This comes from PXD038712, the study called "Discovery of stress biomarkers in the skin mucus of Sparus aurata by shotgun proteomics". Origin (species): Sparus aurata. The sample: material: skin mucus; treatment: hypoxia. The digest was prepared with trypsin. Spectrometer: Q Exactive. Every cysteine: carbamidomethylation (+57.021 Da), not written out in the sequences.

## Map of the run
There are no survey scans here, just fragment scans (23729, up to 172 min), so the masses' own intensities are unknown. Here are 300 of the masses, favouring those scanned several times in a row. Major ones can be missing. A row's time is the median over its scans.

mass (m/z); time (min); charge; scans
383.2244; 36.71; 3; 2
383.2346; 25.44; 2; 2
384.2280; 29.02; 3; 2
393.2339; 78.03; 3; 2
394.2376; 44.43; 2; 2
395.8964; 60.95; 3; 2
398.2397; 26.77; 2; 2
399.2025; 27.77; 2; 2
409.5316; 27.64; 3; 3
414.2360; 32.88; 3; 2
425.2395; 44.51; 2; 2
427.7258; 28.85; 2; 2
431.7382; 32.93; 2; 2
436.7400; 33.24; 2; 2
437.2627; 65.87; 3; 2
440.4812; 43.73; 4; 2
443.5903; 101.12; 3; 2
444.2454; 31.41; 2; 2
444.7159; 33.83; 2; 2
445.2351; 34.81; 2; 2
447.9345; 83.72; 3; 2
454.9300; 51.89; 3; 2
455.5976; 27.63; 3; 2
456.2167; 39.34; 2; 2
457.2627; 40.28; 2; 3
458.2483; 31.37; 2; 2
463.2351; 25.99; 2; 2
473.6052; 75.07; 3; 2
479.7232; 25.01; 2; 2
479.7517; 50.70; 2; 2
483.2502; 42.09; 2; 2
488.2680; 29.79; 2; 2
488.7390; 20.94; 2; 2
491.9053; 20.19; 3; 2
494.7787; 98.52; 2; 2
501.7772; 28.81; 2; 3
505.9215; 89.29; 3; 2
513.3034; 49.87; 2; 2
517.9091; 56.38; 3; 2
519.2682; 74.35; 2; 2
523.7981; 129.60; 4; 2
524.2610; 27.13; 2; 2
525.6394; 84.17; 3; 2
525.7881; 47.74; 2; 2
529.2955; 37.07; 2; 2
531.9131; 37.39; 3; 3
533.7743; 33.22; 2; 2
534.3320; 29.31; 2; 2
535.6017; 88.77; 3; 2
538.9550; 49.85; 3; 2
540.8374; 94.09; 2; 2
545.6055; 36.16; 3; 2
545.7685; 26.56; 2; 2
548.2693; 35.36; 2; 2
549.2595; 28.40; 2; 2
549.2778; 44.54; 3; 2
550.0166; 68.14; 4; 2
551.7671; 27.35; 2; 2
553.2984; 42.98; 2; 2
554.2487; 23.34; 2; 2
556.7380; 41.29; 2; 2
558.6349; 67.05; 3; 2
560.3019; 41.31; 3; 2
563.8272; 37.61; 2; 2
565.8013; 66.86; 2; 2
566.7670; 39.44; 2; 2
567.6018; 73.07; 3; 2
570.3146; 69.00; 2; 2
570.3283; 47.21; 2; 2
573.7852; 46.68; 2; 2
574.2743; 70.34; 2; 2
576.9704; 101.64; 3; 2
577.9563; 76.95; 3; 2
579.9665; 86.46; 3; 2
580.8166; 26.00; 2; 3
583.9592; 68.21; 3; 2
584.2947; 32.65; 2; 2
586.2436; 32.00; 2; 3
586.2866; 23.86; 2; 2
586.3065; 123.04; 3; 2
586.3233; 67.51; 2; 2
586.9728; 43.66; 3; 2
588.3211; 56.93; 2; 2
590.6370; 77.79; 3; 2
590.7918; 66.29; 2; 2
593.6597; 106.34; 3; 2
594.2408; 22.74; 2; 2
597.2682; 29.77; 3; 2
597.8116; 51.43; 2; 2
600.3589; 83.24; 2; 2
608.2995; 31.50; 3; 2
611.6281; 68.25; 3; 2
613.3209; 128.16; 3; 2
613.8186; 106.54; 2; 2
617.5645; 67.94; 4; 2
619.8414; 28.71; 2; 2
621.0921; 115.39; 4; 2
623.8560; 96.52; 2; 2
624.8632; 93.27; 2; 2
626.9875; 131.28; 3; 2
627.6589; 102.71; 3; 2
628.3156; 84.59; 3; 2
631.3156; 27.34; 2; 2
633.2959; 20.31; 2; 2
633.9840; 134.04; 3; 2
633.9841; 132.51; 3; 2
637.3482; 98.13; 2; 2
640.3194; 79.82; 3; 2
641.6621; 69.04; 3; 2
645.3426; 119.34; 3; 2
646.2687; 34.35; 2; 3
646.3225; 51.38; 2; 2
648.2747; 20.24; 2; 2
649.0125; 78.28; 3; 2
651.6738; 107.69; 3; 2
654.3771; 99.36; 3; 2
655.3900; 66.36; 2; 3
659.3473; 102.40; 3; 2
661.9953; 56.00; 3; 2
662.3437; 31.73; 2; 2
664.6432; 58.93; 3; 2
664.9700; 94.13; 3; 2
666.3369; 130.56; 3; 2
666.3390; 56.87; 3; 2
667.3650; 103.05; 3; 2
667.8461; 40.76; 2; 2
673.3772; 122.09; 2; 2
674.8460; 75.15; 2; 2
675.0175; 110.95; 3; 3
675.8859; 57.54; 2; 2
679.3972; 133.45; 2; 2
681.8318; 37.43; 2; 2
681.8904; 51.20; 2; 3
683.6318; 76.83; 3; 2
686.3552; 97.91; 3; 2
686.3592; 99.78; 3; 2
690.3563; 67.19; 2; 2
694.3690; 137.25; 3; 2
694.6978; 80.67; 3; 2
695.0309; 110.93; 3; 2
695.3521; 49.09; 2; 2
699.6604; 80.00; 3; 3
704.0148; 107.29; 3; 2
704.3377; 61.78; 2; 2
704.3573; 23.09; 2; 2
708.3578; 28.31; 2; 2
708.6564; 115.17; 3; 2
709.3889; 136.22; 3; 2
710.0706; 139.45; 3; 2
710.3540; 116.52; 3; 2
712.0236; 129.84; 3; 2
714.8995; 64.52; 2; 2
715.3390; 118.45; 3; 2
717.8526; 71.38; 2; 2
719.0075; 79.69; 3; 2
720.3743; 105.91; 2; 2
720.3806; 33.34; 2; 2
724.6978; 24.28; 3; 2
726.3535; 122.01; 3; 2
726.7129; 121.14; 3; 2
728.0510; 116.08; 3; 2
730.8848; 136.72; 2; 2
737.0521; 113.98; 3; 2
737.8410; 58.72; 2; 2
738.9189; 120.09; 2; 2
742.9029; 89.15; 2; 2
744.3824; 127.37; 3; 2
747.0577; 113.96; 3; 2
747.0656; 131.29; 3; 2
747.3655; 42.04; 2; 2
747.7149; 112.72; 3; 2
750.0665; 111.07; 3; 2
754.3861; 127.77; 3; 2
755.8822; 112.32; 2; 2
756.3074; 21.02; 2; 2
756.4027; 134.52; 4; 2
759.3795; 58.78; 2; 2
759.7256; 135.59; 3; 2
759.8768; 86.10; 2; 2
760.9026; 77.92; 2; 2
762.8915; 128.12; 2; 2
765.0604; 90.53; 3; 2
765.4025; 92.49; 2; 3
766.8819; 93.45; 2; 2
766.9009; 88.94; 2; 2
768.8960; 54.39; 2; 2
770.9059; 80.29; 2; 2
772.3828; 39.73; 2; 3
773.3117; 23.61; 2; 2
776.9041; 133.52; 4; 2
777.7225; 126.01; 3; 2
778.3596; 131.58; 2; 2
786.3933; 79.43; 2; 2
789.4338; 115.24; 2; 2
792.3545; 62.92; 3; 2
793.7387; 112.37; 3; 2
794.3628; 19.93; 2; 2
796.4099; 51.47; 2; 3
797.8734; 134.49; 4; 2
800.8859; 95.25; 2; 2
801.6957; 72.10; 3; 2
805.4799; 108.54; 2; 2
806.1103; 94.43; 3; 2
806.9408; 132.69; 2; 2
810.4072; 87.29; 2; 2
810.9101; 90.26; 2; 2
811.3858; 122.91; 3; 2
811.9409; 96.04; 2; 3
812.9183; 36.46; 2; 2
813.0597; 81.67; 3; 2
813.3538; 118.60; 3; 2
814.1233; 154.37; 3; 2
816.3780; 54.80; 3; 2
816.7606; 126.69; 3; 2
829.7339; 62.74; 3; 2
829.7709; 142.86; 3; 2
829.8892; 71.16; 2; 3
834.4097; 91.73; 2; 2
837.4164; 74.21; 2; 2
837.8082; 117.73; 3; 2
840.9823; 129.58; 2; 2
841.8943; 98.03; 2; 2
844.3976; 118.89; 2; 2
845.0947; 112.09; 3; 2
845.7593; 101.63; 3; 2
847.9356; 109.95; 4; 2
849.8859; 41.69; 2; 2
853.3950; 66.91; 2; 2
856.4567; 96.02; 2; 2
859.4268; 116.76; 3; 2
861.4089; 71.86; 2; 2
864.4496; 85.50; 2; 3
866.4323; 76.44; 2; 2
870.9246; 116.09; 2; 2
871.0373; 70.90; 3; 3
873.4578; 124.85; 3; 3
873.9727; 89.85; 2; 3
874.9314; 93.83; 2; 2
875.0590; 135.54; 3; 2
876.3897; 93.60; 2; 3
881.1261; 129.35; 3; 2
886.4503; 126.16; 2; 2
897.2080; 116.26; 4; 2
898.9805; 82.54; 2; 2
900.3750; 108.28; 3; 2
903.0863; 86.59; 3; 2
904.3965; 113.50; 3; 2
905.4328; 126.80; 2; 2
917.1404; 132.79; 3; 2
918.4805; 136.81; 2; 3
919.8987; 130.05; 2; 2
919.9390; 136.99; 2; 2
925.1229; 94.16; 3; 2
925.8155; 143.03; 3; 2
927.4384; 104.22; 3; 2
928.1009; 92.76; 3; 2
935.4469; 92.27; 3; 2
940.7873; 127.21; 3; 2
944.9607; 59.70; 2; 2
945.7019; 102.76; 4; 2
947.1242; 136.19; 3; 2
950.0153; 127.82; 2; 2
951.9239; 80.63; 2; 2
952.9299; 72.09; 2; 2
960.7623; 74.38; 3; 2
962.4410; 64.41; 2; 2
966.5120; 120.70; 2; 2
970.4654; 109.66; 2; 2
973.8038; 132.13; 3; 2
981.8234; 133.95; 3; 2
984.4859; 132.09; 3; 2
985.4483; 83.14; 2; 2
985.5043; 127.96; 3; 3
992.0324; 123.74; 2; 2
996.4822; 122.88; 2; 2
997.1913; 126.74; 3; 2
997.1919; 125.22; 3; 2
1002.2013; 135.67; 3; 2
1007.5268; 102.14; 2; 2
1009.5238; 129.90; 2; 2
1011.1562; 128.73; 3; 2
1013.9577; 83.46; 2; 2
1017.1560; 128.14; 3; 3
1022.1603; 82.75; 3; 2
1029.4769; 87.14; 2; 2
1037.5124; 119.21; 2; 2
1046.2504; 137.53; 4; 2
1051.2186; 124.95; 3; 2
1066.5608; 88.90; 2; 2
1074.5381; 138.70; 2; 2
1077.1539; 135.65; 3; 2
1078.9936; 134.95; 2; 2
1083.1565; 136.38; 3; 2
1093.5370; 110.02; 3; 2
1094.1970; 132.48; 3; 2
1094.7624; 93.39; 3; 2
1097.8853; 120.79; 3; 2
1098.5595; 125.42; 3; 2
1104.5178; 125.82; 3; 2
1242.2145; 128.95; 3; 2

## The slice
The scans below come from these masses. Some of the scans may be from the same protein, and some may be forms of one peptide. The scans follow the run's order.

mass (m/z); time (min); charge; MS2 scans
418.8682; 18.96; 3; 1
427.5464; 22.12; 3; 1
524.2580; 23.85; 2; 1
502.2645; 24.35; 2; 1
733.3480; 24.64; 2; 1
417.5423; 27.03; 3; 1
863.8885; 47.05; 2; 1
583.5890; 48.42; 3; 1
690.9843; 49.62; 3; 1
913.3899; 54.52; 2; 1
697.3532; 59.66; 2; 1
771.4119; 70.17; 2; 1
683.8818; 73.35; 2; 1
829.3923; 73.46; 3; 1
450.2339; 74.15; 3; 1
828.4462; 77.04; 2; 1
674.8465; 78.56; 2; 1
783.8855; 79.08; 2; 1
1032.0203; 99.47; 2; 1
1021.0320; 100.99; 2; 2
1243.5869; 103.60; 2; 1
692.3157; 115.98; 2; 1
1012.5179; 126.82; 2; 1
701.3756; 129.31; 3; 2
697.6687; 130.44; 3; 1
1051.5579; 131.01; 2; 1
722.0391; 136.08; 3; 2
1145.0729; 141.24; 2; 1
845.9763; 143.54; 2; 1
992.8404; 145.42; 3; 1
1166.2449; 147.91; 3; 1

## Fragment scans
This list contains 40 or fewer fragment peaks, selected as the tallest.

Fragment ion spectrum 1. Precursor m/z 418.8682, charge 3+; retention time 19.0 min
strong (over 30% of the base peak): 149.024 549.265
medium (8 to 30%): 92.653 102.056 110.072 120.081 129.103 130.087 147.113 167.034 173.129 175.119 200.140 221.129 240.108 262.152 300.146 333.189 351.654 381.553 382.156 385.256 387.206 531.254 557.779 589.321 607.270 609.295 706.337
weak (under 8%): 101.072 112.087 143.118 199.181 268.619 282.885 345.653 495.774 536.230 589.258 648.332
Candidate: HPM[Oxidation]PGAVESASR
Assignment confidence: confident, 99%
Close rivals: -
Protein: Multifunctional protein CAD (CAD, A0A671UE71)
Ion assignments:
102.056  immonium E
110.072  immonium H
112.087  immonium R-17
175.119  y1
240.108  b4^2
262.152  y2
268.619  b5^2
333.189  y3
382.156  b3
531.254  y5-18
536.230  b5
549.265  y5
589.258  b6-18
607.270  b6
648.332  y6
706.337  b7

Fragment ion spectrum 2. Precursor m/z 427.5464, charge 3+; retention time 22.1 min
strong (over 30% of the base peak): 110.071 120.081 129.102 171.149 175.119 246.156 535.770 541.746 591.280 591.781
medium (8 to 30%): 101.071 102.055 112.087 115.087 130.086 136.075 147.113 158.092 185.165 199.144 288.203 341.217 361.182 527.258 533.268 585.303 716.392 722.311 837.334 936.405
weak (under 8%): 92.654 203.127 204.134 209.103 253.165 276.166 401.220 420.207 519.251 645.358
Candidate: VVFRDTSDDAR
Assignment confidence: confident, 99%
Close rivals: -
Protein: Uncharacterized LOC115578787 (LOC115578787, A0A671VS94)
Ion assignments:
112.087  immonium R-17
120.081  immonium F
158.092  y1-17
171.149  a2
175.119  y1
199.144  b2
246.156  y2
361.182  y3
541.746  y9^2
591.280  y10^2
591.781  y10^2 isotope

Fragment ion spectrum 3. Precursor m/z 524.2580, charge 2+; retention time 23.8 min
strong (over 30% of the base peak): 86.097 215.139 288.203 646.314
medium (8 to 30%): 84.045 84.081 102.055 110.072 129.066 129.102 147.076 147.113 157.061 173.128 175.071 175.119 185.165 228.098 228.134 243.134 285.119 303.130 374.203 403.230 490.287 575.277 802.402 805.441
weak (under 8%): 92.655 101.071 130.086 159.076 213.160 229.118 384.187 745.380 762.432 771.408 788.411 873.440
Candidate: SSAGVAGDDLR
Assignment confidence: confident, 99%
Close rivals: -
Protein: Keratin 5 (LOC115584555, A0A671UA90) (or a close relative)
Ion assignments:
86.097  immonium L/I
101.071  int AG-28
129.066  int AG
147.076  a2
157.061  b2-18
159.076  int SA
175.071  b2
175.119  y1
228.098  b3-18
228.134  int AGV
229.118  int DL
285.119  b4-18
288.203  y2
303.130  b4
384.187  b5-18
403.230  y3
575.277  y5
646.314  y6
745.380  y7
802.402  y8
873.440  y9

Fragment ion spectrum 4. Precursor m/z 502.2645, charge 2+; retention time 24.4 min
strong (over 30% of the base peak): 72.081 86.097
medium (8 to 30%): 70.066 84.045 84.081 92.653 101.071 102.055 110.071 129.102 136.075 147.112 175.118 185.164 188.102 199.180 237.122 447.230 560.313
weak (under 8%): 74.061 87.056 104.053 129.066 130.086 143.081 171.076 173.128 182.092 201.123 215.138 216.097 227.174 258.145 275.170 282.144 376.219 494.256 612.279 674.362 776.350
Candidate: QAVMEAVQK
Assignment confidence: probable, 90%
Close rivals: -
Protein: Pre-mRNA-splicing factor ISY1 homolog (ISY1, A0A671V4E7)
Ion assignments:
72.081  immonium V
84.045  immonium E-18
84.081  immonium K-17
101.071  a1
102.055  immonium E
104.053  immonium M
129.102  y1-18
130.086  y1-17
147.112  y1
182.092  b2-18
258.145  y2-17
275.170  y2
282.144  b3-17
612.279  b6-18

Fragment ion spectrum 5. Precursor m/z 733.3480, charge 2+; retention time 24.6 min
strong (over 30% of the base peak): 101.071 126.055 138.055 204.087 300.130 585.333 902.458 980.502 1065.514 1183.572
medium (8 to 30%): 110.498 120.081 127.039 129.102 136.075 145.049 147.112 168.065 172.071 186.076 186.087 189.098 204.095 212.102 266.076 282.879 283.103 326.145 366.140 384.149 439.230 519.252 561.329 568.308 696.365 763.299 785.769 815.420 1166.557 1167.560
Candidate: NGQTYSTEPNNLK
Assignment confidence: confident, 99%
Close rivals: -
Protein: Large ribosomal subunit protein eL28 (RPL28, A0A671XNM6)
Ion assignments:
101.071  immonium Q
129.102  y1-18
136.075  immonium Y
147.112  y1
172.071  b2
283.103  b3-17
300.130  b3
326.145  int PNN
384.149  b4-17
439.230  int PNNL
568.308  y5-17
585.333  y5
696.365  y6-18
815.420  y7
902.458  y8
1065.514  y9
1166.557  y10
1167.560  y10 isotope

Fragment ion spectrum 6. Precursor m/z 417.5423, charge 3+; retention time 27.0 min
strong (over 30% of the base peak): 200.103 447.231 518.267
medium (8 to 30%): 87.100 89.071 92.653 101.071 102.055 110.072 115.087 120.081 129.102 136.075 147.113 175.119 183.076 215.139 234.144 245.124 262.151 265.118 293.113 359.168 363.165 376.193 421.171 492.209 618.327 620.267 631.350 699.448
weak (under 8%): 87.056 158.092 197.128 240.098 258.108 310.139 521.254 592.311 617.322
Candidate: AQYEQIAANSR
Assignment confidence: confident, 99%
Close rivals: -
Protein: Keratin 5 (LOC115584555, A0A671UA90) (or a close relative)
Ion assignments:
87.056  immonium N
101.071  immonium Q
102.055  immonium E
136.075  immonium Y
158.092  y1-17
175.119  y1
183.076  b2-17
200.103  b2
240.098  int EQ-18
245.124  y2-17
258.108  int EQ
262.151  y2
265.118  int YE-28
293.113  int YE
359.168  y3-17
363.165  b3
376.193  y3
421.171  int QYE
447.231  y4
492.209  b4
518.267  y5
620.267  b5
631.350  y6

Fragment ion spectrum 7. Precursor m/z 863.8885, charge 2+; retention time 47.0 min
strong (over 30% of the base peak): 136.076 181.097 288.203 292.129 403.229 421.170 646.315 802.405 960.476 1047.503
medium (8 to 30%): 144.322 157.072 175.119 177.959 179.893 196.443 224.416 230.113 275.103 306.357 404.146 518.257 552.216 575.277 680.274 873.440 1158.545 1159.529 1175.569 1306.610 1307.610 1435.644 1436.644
Against scan 3, the neutral mass is about 679.26 Da heavier. Shared peaks include scan 3's y1, y2, y3, y5, y6, y8 and y9.
Candidate: YQEMQSSAGVAGDDLR
Assignment confidence: confident, 99%
Close rivals: -
Protein: Keratin 5 (LOC115584555, A0A671UA90) (or a close relative)
Ion assignments:
136.076  immonium Y
175.119  y1
275.103  b2-17
288.203  y2
292.129  b2
403.229  y3
404.146  b3-17
421.170  b3
518.257  y4
552.216  b4
575.277  y5
646.315  y6
680.274  b5
802.405  y8
873.440  y9
960.476  y10
1047.503  y11
1158.545  y12-17
1175.569  y12
1306.610  y13
1307.610  y13 isotope
1435.644  y14
1436.644  y14 isotope

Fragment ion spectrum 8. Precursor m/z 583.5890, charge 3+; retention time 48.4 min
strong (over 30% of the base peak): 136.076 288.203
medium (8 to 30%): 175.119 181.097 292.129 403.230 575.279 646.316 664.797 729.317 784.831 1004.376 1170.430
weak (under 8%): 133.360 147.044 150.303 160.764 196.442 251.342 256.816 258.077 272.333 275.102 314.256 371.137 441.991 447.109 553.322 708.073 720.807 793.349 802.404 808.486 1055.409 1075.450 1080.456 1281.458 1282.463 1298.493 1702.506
Relative to scan 7, this peptide measures about 21.98 Da heavier. Recurring here: scan 7's b2, y1, y2, y3, y5, y6 and y8.
Candidate: YQEMQSSAGVAGDDLR, carrying a sodium ion in place of a proton (+21.982 Da) at an undetermined site
Assignment confidence: probable, 90%
Close rivals: -
Protein: Keratin 5 (LOC115584555, A0A671UA90) (or a close relative)
Ion assignments:
136.076  immonium Y
175.119  y1
275.102  b2-17
288.203  y2
292.129  b2
403.230  y3
575.279  y5
646.316  y6
720.807  y14-17^2
729.317  y14^2
784.831  y15-17^2
793.349  y15^2
802.404  y8
1004.376  b9

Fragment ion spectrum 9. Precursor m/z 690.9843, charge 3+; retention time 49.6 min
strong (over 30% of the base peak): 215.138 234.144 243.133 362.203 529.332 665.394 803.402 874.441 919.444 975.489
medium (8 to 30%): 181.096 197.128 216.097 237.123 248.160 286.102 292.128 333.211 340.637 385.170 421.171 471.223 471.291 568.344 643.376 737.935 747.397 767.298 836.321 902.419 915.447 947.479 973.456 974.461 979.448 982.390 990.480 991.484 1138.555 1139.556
Relative to scan 7, this peptide measures about 344.17 Da heavier. Recurring here: that scan's b2 and b3. Moved by the same mass: that scan's y3 to 747.397 (y6 here), y5 to 919.444 (y8 here), y6 to 990.480 (y9 here).
Candidate: YQEMQSSAGVAGDDLR[Deamidated]NTK
Assignment confidence: probable, 90%
Close rivals: -
Protein: Keratin 5 (LOC115584555, A0A671UA90) (or a close relative)
Ion assignments:
216.097  int SAG
248.160  y2
292.128  b2
362.203  y3
421.171  b3
747.397  y6
767.298  b6
836.321  b7-18
902.419  y8-17
919.444  y8
973.456  y9-17
974.461  y9-17 isotope
982.390  b9
990.480  y9
991.484  y9 isotope

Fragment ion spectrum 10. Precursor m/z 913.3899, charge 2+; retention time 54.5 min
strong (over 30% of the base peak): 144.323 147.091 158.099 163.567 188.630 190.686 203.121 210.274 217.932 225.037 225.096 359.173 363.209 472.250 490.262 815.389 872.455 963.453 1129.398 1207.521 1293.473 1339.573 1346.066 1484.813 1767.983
Candidate: MVQEMDEMQDVQQSK
Assignment confidence: probable, 90%
Close rivals: -
Protein: VPS37B subunit of ESCRT-I b (VPS37B, A0A671W6T6)
Ion assignments:
203.121  a2
359.173  b3
472.250  y4-18
490.262  y4
815.389  y7-17
963.453  y8
1207.521  y10

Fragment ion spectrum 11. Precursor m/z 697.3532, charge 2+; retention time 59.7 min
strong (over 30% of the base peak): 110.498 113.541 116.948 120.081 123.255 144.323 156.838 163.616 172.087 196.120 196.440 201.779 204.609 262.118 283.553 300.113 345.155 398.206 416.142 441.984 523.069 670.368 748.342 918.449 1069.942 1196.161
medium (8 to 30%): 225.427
Candidate: FNTLGIESAENAK
Assignment confidence: probable, 90%
Close rivals: -
Protein: Conserved oligomeric Golgi complex subunit 4 (COG4, A0A671UC72)
Ion assignments:
120.081  immonium F
262.118  b2
345.155  b3-18
748.342  y7
918.449  y9

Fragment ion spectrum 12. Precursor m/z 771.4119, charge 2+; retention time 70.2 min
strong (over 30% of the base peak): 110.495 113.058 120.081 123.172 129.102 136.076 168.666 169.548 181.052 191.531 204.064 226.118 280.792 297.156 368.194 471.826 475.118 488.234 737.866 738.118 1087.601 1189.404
Candidate: APQASAAIEIVNETK
Assignment confidence: possible, 60%
Close rivals: -
Protein: Receptor-type tyrosine-protein phosphatase C (ptprc, A0A671Y4P1), if the peptide is right
Ion assignments:
129.102  y1-18
297.156  b3
368.194  b4
1087.601  y10

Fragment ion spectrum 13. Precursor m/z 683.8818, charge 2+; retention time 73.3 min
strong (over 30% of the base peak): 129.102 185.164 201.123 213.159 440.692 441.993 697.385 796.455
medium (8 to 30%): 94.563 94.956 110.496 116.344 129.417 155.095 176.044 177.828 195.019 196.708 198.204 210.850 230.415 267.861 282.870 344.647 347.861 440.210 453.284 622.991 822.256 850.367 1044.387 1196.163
Candidate: VISDGVVPENPLK
Assignment confidence: probable, 90%
Close rivals: -
Protein: Signal transducer and activator of transcription (LOC115587839, A0A671V6R4)
Ion assignments:
129.102  y1-18
185.164  a2
213.159  b2
453.284  y4-18
697.385  y6
796.455  y7

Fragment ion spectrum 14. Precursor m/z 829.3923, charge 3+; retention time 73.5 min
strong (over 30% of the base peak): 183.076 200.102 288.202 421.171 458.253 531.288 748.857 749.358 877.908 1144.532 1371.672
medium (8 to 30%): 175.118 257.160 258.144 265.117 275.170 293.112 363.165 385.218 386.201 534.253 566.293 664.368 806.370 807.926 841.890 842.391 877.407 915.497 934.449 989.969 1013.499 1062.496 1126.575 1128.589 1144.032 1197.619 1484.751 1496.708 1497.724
Candidate: AQYEQIAAN[Deamidated]SRAEAETWYQQK
Assignment confidence: possible, 40%
Close rivals: -
Protein: Keratin 5 (LOC115584555, A0A671UA90) (or a close relative), if the peptide is right
Ion assignments:
183.076  b2-17
200.102  b2
257.160  y2-18
258.144  y2-17
275.170  y2
363.165  b3
385.218  y3-18
386.201  y3-17
421.171  int QYE
534.253  int YEQI
566.293  y4
748.857  y12^2
749.358  y12^2 isotope
806.370  y13^2
841.890  y14^2
842.391  y14^2 isotope
877.407  y15^2
877.908  y15^2 isotope
1062.496  y18^2
1144.032  y19^2
1144.532  y19^2 isotope
1496.708  y12
1497.724  y12 isotope

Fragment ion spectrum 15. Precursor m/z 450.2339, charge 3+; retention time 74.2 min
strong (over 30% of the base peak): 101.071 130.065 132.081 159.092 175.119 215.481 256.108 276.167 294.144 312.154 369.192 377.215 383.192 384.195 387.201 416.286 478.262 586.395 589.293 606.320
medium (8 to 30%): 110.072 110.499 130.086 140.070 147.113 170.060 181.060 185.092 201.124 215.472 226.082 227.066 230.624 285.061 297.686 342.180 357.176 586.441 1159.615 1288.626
Candidate: WSLLQDQTTTR
Assignment confidence: confident, 99%
Close rivals: -
Protein: Keratin 5 (LOC115584555, A0A671UA90) (or a close relative)
Ion assignments:
101.071  immonium Q
159.092  immonium W
175.119  y1
256.108  b2-18
276.167  y2
357.176  int LQD
369.192  b3-18
377.215  y3
387.201  b3
478.262  y4
589.293  y5-17
606.320  y5

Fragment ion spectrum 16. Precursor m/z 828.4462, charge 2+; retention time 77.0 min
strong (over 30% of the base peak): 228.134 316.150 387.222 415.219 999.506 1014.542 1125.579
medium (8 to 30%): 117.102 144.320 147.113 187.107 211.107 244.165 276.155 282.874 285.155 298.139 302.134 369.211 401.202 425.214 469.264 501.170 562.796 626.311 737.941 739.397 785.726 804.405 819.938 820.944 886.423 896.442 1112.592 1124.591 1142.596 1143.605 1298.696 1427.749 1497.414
Candidate: LSDVVQPLSEAQIEK
Assignment confidence: confident, 99%
Close rivals: -
Protein: Symplekin scaffold protein (SYMPK, A0A671V4Z1)
Ion assignments:
147.113  y1
228.134  int VQ
276.155  y2
298.139  b3-18
302.134  int SDV
316.150  b3
387.222  a4
401.202  int SDVV
415.219  b4
562.796  y10-18^2
626.311  int PLSEAQ
739.397  b7
804.405  y7
819.938  prec-17^2
1014.542  y9
1124.591  y10-18
1125.579  y10-17
1142.596  y10
1143.605  y10 isotope

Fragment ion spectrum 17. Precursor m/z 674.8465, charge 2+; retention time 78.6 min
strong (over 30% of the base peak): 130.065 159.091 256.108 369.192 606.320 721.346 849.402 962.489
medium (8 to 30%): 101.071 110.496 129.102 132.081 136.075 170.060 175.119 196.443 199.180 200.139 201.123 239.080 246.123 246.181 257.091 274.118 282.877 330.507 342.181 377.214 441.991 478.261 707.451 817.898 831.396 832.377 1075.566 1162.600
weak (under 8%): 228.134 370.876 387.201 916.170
The same neutral mass as scan 15, in a different charge state, but 4 min later. Shared peaks include scan 15's b3, y1, y3, y4 and y5.
Candidate: WSLLQDQTTTR
Assignment confidence: confident, 99%
Close rivals: -
Protein: Keratin 5 (LOC115584555, A0A671UA90) (or a close relative)
Ion assignments:
101.071  immonium Q
159.091  immonium W
175.119  y1
201.123  int SL
246.123  a2
256.108  b2-18
274.118  b2
369.192  b3-18
377.214  y3
387.201  b3
478.261  y4
606.320  y5
721.346  y6
831.396  y7-18
832.377  y7-17
849.402  y7
962.489  y8
1075.566  y9
1162.600  y10

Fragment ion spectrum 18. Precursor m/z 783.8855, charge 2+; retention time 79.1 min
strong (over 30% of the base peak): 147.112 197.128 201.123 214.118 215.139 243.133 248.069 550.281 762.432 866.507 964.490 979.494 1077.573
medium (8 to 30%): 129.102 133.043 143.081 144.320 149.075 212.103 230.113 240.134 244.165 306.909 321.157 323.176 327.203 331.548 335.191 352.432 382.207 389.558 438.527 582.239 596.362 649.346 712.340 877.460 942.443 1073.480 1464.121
Candidate: IESCLSDLVNTSTK
Assignment confidence: confident, 99%
Close rivals: -
Protein: Conserved oligomeric Golgi complex subunit 4 (COG4, A0A671UC72)
Ion assignments:
129.102  y1-18
133.043  immonium C(cam)
147.112  y1
215.139  a2
243.133  b2
327.203  int LVN
335.191  y3
550.281  y5
649.346  y6
762.432  y7
877.460  y8
964.490  y9
1077.573  y10

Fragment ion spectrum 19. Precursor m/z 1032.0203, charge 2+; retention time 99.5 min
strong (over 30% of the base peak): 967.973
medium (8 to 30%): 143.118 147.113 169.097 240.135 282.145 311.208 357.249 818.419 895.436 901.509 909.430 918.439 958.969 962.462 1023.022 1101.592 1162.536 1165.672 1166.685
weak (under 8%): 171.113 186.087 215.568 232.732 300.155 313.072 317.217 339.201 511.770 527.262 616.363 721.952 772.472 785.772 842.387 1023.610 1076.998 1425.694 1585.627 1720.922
Candidate: ANLEAQIAEAEERGELAVK with a sodium ion in place of a proton (+21.982 Da); the site is not settled
Assignment confidence: possible, 40%
Close rivals: -
Protein: Keratin 5 (LOC115584555, A0A671UA90) (or a close relative), if the peptide is right
Ion assignments:
147.113  y1
186.087  b2
282.145  b3-17
300.155  int GEL
317.217  y3
616.363  y6
772.472  y7
901.509  y8
909.430  b17^2
958.969  b18^2
962.462  b9
1023.022  prec-18^2
1101.592  y10
1162.536  b11

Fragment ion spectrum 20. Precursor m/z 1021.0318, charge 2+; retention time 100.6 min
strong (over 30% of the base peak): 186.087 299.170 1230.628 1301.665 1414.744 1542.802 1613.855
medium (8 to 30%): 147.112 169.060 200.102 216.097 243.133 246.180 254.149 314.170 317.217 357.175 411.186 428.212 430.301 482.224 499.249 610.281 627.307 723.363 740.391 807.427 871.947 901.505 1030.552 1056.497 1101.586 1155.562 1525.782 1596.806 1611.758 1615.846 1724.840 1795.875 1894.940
Candidate: ANLEAQIAEAEERGELAVK
Assignment confidence: confident, 99%
Close rivals: -
Protein: Keratin 5 (LOC115584555, A0A671UA90) (or a close relative)
Ion assignments:
147.112  y1
169.060  b2-17
186.087  b2
200.102  int AQ
243.133  int LE
246.180  y2
299.170  b3
314.170  int LEA
317.217  y3
357.175  int NLE
411.186  b4-17
428.212  b4
430.301  y4
482.224  b5-17
499.249  b5
610.281  b6-17
627.307  b6
723.363  b7-17
740.391  b7
807.427  y15^2
871.947  y16^2
901.505  y8
1030.552  y9
1101.586  y10
1230.628  y11
1301.665  y12
1414.744  y13
1525.782  y14-17
1542.802  y14
1596.806  y15-17
1611.758  b15
1613.855  y15
1724.840  b16
1795.875  b17
1894.940  b18

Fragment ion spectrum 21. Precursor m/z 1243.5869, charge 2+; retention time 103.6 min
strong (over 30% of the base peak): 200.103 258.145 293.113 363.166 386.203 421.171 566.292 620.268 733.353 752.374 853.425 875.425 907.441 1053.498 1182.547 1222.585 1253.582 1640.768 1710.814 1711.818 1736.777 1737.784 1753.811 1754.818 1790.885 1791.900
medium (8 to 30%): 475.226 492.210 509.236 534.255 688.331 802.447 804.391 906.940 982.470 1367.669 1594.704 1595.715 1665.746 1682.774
Relative to scan 6, the neutral mass is about 1235.55 Da heavier. The peaks in common include scan 6's b2, b3, b4 and b5. Shifted by that mass: scan 6's y4 to 1682.774 (y14 here), y5 to 1753.811 (y15 here).
Candidate: AQYEQIAANSR[Deamidated]AEAETWYQQK
Assignment confidence: probable, 90%
Close rivals: -
Protein: Keratin 5 (LOC115584555, A0A671UA90) (or a close relative)
Ion assignments:
200.103  b2
258.145  y2-17
293.113  int YE
363.166  b3
386.203  y3-17
421.171  int QYE
492.210  b4
534.255  int YEQI
566.292  y4
620.268  b5
733.353  b6
752.374  y5
804.391  b7
853.425  y6
875.425  b8
982.470  y7
1053.498  y8
1182.547  y9
1253.582  y10
1594.704  y13-17
1595.715  y13-17 isotope
1665.746  y14-17
1682.774  y14
1736.777  y15-17
1737.784  y15-17 isotope
1753.811  y15
1754.818  y15 isotope

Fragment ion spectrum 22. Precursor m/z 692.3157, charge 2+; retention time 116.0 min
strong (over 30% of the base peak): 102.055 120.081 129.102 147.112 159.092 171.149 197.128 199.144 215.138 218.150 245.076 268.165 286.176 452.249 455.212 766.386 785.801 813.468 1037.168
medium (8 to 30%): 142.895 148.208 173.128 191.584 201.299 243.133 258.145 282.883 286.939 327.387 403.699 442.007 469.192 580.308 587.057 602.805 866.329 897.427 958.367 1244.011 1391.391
Candidate: ELEDMWQSFAK
Assignment confidence: confident, 99%
Close rivals: -
Protein: Atlastin 3 (ATL3, A0A671UIP9)
Ion assignments:
102.055  a1
120.081  immonium F
129.102  y1-18
147.112  y1
159.092  immonium W
215.138  a2
218.150  y2
243.133  b2
452.249  y4
469.192  b4-18
580.308  y5
766.386  y6
897.427  y7

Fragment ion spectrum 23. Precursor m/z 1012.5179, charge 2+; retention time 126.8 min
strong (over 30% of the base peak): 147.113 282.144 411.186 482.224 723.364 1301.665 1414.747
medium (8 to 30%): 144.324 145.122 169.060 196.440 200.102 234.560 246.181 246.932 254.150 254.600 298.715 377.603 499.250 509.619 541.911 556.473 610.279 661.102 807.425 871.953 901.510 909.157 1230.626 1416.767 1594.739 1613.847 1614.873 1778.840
Against scan 20, this peptide measures about 17.03 Da lighter. Shared peaks include scan 20's y2, y8, y11, y12, y13, y15, y15^2 and y16^2. Moved by the same mass: scan 20's b2 to 169.060, b3 to 282.144, b4 to 411.186, b5 to 482.224, b6 to 610.279.
Candidate: AN[Ammonia-loss]LEAQIAEAEERGELAVK
Assignment confidence: likely, 75%
Close rivals: -
Protein: Keratin 5 (LOC115584555, A0A671UA90) (or a close relative), if the peptide is right
Ion assignments:
147.113  y1
169.060  b2
200.102  int AQ
246.181  y2
254.150  a3
282.144  b3
411.186  b4
482.224  b5
610.279  b6
723.364  b7
807.425  y15^2
871.953  y16^2
901.510  y8
1230.626  y11
1301.665  y12
1414.747  y13
1594.739  b15
1613.847  y15
1778.840  b17

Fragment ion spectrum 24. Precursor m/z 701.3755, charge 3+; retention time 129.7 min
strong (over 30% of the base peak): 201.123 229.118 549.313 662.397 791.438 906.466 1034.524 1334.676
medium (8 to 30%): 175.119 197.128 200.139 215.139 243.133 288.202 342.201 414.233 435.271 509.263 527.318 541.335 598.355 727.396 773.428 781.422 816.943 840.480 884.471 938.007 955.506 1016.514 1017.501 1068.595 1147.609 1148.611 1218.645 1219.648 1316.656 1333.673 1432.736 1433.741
Candidate: VELEAKVDALQDEINFLR
Assignment confidence: confident, 99%
Close rivals: -
Protein: Keratin 5 (LOC115584555, A0A671UA90) (or a close relative)
Ion assignments:
175.119  y1
200.139  int AK
201.123  a2
215.139  int EL-28
229.118  b2
243.133  int EL
288.202  y2
342.201  b3
414.233  int AKVD
435.271  y3
549.313  y4
662.397  y5
773.428  y6-18
791.438  y6
884.471  b8
906.466  y7
955.506  b9
1016.514  y8-18
1017.501  y8-17
1034.524  y8
1068.595  b10
1147.609  y9
1148.611  y9 isotope
1218.645  y10
1219.648  y10 isotope
1316.656  y11-17
1333.673  y11
1334.676  y11 isotope
1432.736  y12
1433.741  y12 isotope

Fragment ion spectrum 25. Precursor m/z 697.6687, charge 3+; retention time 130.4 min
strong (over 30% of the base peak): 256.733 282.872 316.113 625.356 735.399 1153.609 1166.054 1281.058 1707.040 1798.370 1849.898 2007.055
Candidate: EGEMYQTVTEGLQTLYTK
Assignment confidence: possible, 60%
Close rivals: -
Protein: EH-domain containing 4 (ehd4, A0A671V8X3), if the peptide is right
Ion assignments:
316.113  b3
625.356  y5
735.399  y6-18
1153.609  y10

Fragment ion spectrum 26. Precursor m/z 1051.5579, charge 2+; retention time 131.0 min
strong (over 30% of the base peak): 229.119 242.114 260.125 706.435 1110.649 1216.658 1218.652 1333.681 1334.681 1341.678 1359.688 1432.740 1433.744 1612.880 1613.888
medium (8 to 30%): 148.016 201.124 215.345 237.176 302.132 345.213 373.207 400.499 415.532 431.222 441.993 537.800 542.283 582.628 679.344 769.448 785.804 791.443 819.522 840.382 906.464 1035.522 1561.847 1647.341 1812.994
Same neutral mass as scan 24, at another charge. Shared peaks include that scan's b2, y6, y7, y10, y11 and y12.
Candidate: VELEAKVDALQDEINFLR
Assignment confidence: probable, 90%
Close rivals: -
Protein: Keratin 5 (LOC115584555, A0A671UA90) (or a close relative)
Ion assignments:
201.124  a2
229.119  b2
542.283  b5
769.448  b7
791.443  y6
906.464  y7
1218.652  y10
1333.681  y11
1334.681  y11 isotope
1432.740  y12

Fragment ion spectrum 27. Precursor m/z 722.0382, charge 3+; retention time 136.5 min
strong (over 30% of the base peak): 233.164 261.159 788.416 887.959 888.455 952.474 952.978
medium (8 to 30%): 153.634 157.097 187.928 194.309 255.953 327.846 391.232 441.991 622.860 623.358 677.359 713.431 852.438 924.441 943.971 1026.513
Candidate: LFEAESQDLFRDIQSLPR
Assignment confidence: probable, 90%
Close rivals: -
Protein: EH-domain containing 4 (ehd4, A0A671V8X3)
Ion assignments:
233.164  a2
261.159  b2
622.860  y10^2
623.358  y10^2 isotope
713.431  y6
852.438  y14^2
887.959  y15^2
943.971  y16-17^2
952.474  y16^2

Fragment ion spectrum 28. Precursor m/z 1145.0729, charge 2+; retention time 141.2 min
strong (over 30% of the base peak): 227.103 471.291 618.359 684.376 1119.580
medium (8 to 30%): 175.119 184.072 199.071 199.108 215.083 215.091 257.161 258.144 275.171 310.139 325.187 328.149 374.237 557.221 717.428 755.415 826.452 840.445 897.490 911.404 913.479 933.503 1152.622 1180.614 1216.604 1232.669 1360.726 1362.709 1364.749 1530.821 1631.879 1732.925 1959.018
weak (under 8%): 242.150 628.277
Candidate: GGSEPETTGIQLWSEVFPVQK
Assignment confidence: confident, 99%
Close rivals: -
Protein: Atlastin 3 (ATL3, A0A671UIP9)
Ion assignments:
184.072  b3-18
199.108  int EP-28
227.103  int EP
242.150  int IQ
257.161  y2-18
258.144  y2-17
275.171  y2
310.139  int PET-18
325.187  int PVQ
328.149  int PET
374.237  y3
471.291  y4
557.221  b6
618.359  y5
717.428  y6
911.404  b10-18
933.503  y8
1119.580  y9
1232.669  y10
1360.726  y11
1530.821  y13
1631.879  y14
1732.925  y15
1959.018  y17

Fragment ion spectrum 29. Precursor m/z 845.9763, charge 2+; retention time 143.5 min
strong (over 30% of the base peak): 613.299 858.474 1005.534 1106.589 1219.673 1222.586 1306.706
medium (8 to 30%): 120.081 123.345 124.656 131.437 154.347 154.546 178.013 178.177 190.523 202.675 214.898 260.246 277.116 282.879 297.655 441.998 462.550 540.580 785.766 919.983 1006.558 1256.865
Candidate: GLITSLTFPGMVLDVK
Assignment confidence: probable, 90%
Close rivals: -
Protein: Uncharacterized LOC115578787 (LOC115578787, A0A671VS94)
Ion assignments:
120.081  immonium F
613.299  int PGMVLD
858.474  y8
1005.534  y9
1106.589  y10
1219.673  y11
1306.706  y12

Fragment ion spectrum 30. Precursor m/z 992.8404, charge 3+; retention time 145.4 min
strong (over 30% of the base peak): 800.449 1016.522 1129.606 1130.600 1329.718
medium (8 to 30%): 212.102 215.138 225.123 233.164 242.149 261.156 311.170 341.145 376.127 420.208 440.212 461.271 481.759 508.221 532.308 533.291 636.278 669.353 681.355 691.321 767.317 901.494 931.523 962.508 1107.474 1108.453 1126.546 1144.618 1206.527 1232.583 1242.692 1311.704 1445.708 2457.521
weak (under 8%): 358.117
Candidate: FICSQMPNEVLQSISIIDTPGILSGEK
Assignment confidence: confident, 99%
Close rivals: -
Protein: EH-domain containing 4 (ehd4, A0A671V8X3)
Ion assignments:
212.102  int PN
233.164  a2
242.149  int LQ
261.156  b2
341.145  int PNE
358.117  int CSQ-18
376.127  int CSQ
420.208  y4
440.212  int PNEV
508.221  b4
533.291  y5
636.278  b5
681.355  int PNEVLQ
767.317  b6
800.449  y8
901.494  y9
1016.522  y10
1129.606  y11
1206.527  b10
1242.692  y12
1311.704  y13-18
1329.718  y13

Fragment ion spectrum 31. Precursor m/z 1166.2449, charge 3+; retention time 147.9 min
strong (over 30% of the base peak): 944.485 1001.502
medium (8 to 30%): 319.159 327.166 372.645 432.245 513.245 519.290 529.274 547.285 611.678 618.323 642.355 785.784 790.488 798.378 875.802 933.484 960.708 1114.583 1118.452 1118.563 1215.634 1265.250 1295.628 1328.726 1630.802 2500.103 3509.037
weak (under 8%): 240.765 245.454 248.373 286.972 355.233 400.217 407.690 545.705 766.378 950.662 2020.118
Candidate: FTGAGILAMANAGPDTNGSQFFLTLGPTQWLDGK
Assignment confidence: probable, 90%
Close rivals: -
Protein: Peptidyl-prolyl cis-trans isomerase (PPIL1, A0A671XT14)
Ion assignments:
319.159  y3
327.166  int PTQ
355.233  int AGIL
432.245  y4
513.245  int PTQW
519.290  a6
529.274  b6-18
547.285  b6
618.323  y5
642.355  b7-18
933.484  b10
944.485  y8
1001.502  y9
1114.583  y10
1118.563  b12
1215.634  y11
1328.726  y12

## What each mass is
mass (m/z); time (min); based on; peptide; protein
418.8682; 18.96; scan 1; HPM[Oxidation]PGAVESASR; CAD
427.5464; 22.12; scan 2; VVFRDTSDDAR; Uncharacterized LOC115578787 (A0A671VS94)
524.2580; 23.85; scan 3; SSAGVAGDDLR; Keratin 5 (A0A671UA90) (or a close relative)
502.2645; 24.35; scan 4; QAVMEAVQK; ISY1
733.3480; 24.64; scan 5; NGQTYSTEPNNLK; RPL28
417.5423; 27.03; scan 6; AQYEQIAANSR; Keratin 5 (A0A671UA90) (or a close relative)
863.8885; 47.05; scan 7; YQEMQSSAGVAGDDLR; Keratin 5 (A0A671UA90) (or a close relative)
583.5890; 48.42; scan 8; YQEMQSSAGVAGDDLR plus a sodium ion in place of a proton (+21.982 Da), site not determined; Keratin 5 (A0A671UA90) (or a close relative)
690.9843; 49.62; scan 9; YQEMQSSAGVAGDDLR[Deamidated]NTK; Keratin 5 (A0A671UA90) (or a close relative)
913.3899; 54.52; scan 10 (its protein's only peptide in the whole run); MVQEMDEMQDVQQSK; VPS37B (rests on one peptide)
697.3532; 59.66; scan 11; FNTLGIESAENAK; COG4
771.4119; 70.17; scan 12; APQASAAIEIVNETK (uncertain); ptprc, if the peptide is right
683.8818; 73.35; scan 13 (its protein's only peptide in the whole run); VISDGVVPENPLK; Signal transducer and activator of transcription (A0A671V6R4) (rests on one peptide)
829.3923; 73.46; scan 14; AQYEQIAAN[Deamidated]SRAEAETWYQQK (only a guess); Keratin 5 (A0A671UA90) (or a close relative), if the peptide is right
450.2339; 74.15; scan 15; WSLLQDQTTTR; Keratin 5 (A0A671UA90) (or a close relative)
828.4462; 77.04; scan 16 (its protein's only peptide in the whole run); LSDVVQPLSEAQIEK; SYMPK (rests on one peptide)
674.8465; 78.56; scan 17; WSLLQDQTTTR; Keratin 5 (A0A671UA90) (or a close relative)
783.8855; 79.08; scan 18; IESCLSDLVNTSTK; COG4
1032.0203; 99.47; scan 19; ANLEAQIAEAEERGELAVK with a sodium ion in place of a proton (+21.982 Da); the site is not settled (only a guess); Keratin 5 (A0A671UA90) (or a close relative), if the peptide is right
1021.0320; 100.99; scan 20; ANLEAQIAEAEERGELAVK; Keratin 5 (A0A671UA90) (or a close relative)
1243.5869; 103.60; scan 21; AQYEQIAANSR[Deamidated]AEAETWYQQK; Keratin 5 (A0A671UA90) (or a close relative)
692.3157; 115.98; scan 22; ELEDMWQSFAK; ATL3
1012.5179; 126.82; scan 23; AN[Ammonia-loss]LEAQIAEAEERGELAVK (uncertain); Keratin 5 (A0A671UA90) (or a close relative), if the peptide is right
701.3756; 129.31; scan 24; VELEAKVDALQDEINFLR; Keratin 5 (A0A671UA90) (or a close relative)
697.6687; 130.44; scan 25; EGEMYQTVTEGLQTLYTK (uncertain); ehd4, if the peptide is right
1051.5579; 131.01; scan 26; VELEAKVDALQDEINFLR; Keratin 5 (A0A671UA90) (or a close relative)
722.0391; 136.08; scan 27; LFEAESQDLFRDIQSLPR; ehd4
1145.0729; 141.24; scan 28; GGSEPETTGIQLWSEVFPVQK; ATL3
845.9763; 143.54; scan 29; GLITSLTFPGMVLDVK; Uncharacterized LOC115578787 (A0A671VS94)
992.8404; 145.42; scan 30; FICSQMPNEVLQSISIIDTPGILSGEK; ehd4
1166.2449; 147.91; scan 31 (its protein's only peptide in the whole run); FTGAGILAMANAGPDTNGSQFFLTLGPTQWLDGK; PPIL1 (rests on one peptide)

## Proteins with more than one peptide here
- Scans 2 and 29: 2 peptides of Uncharacterized LOC115578787 (LOC115578787, A0A671VS94). These scans cover residues 1903-1913 and 2442-2457 of its 2486 residues.
- Scans 3, 6, 7, 8, 9, 15, 17, 20, 21, 24 and 26: 8 peptides of Keratin 5 (LOC115584555, A0A671UA90). These scans cover residues 190-200, 275-292, 332-371 and 396-414 of its 561 residues. Scans 14, 19 and 23 may belong here too.
- Scans 11 and 18: 2 peptides of Conserved oligomeric Golgi complex subunit 4 (COG4, A0A671UC72). These scans cover residues 518-530 and 574-587 of its 773 residues.
- Scans 22 and 28: 2 peptides of Atlastin 3 (ATL3, A0A671UIP9). These scans cover residues 88-108 and 398-408 of its 511 residues.
- Scans 27 and 30: 2 peptides of EH-domain containing 4 (ehd4, A0A671V8X3). These scans cover residues 137-163 and 271-288 of its 546 residues. Scan 25 may belong here too.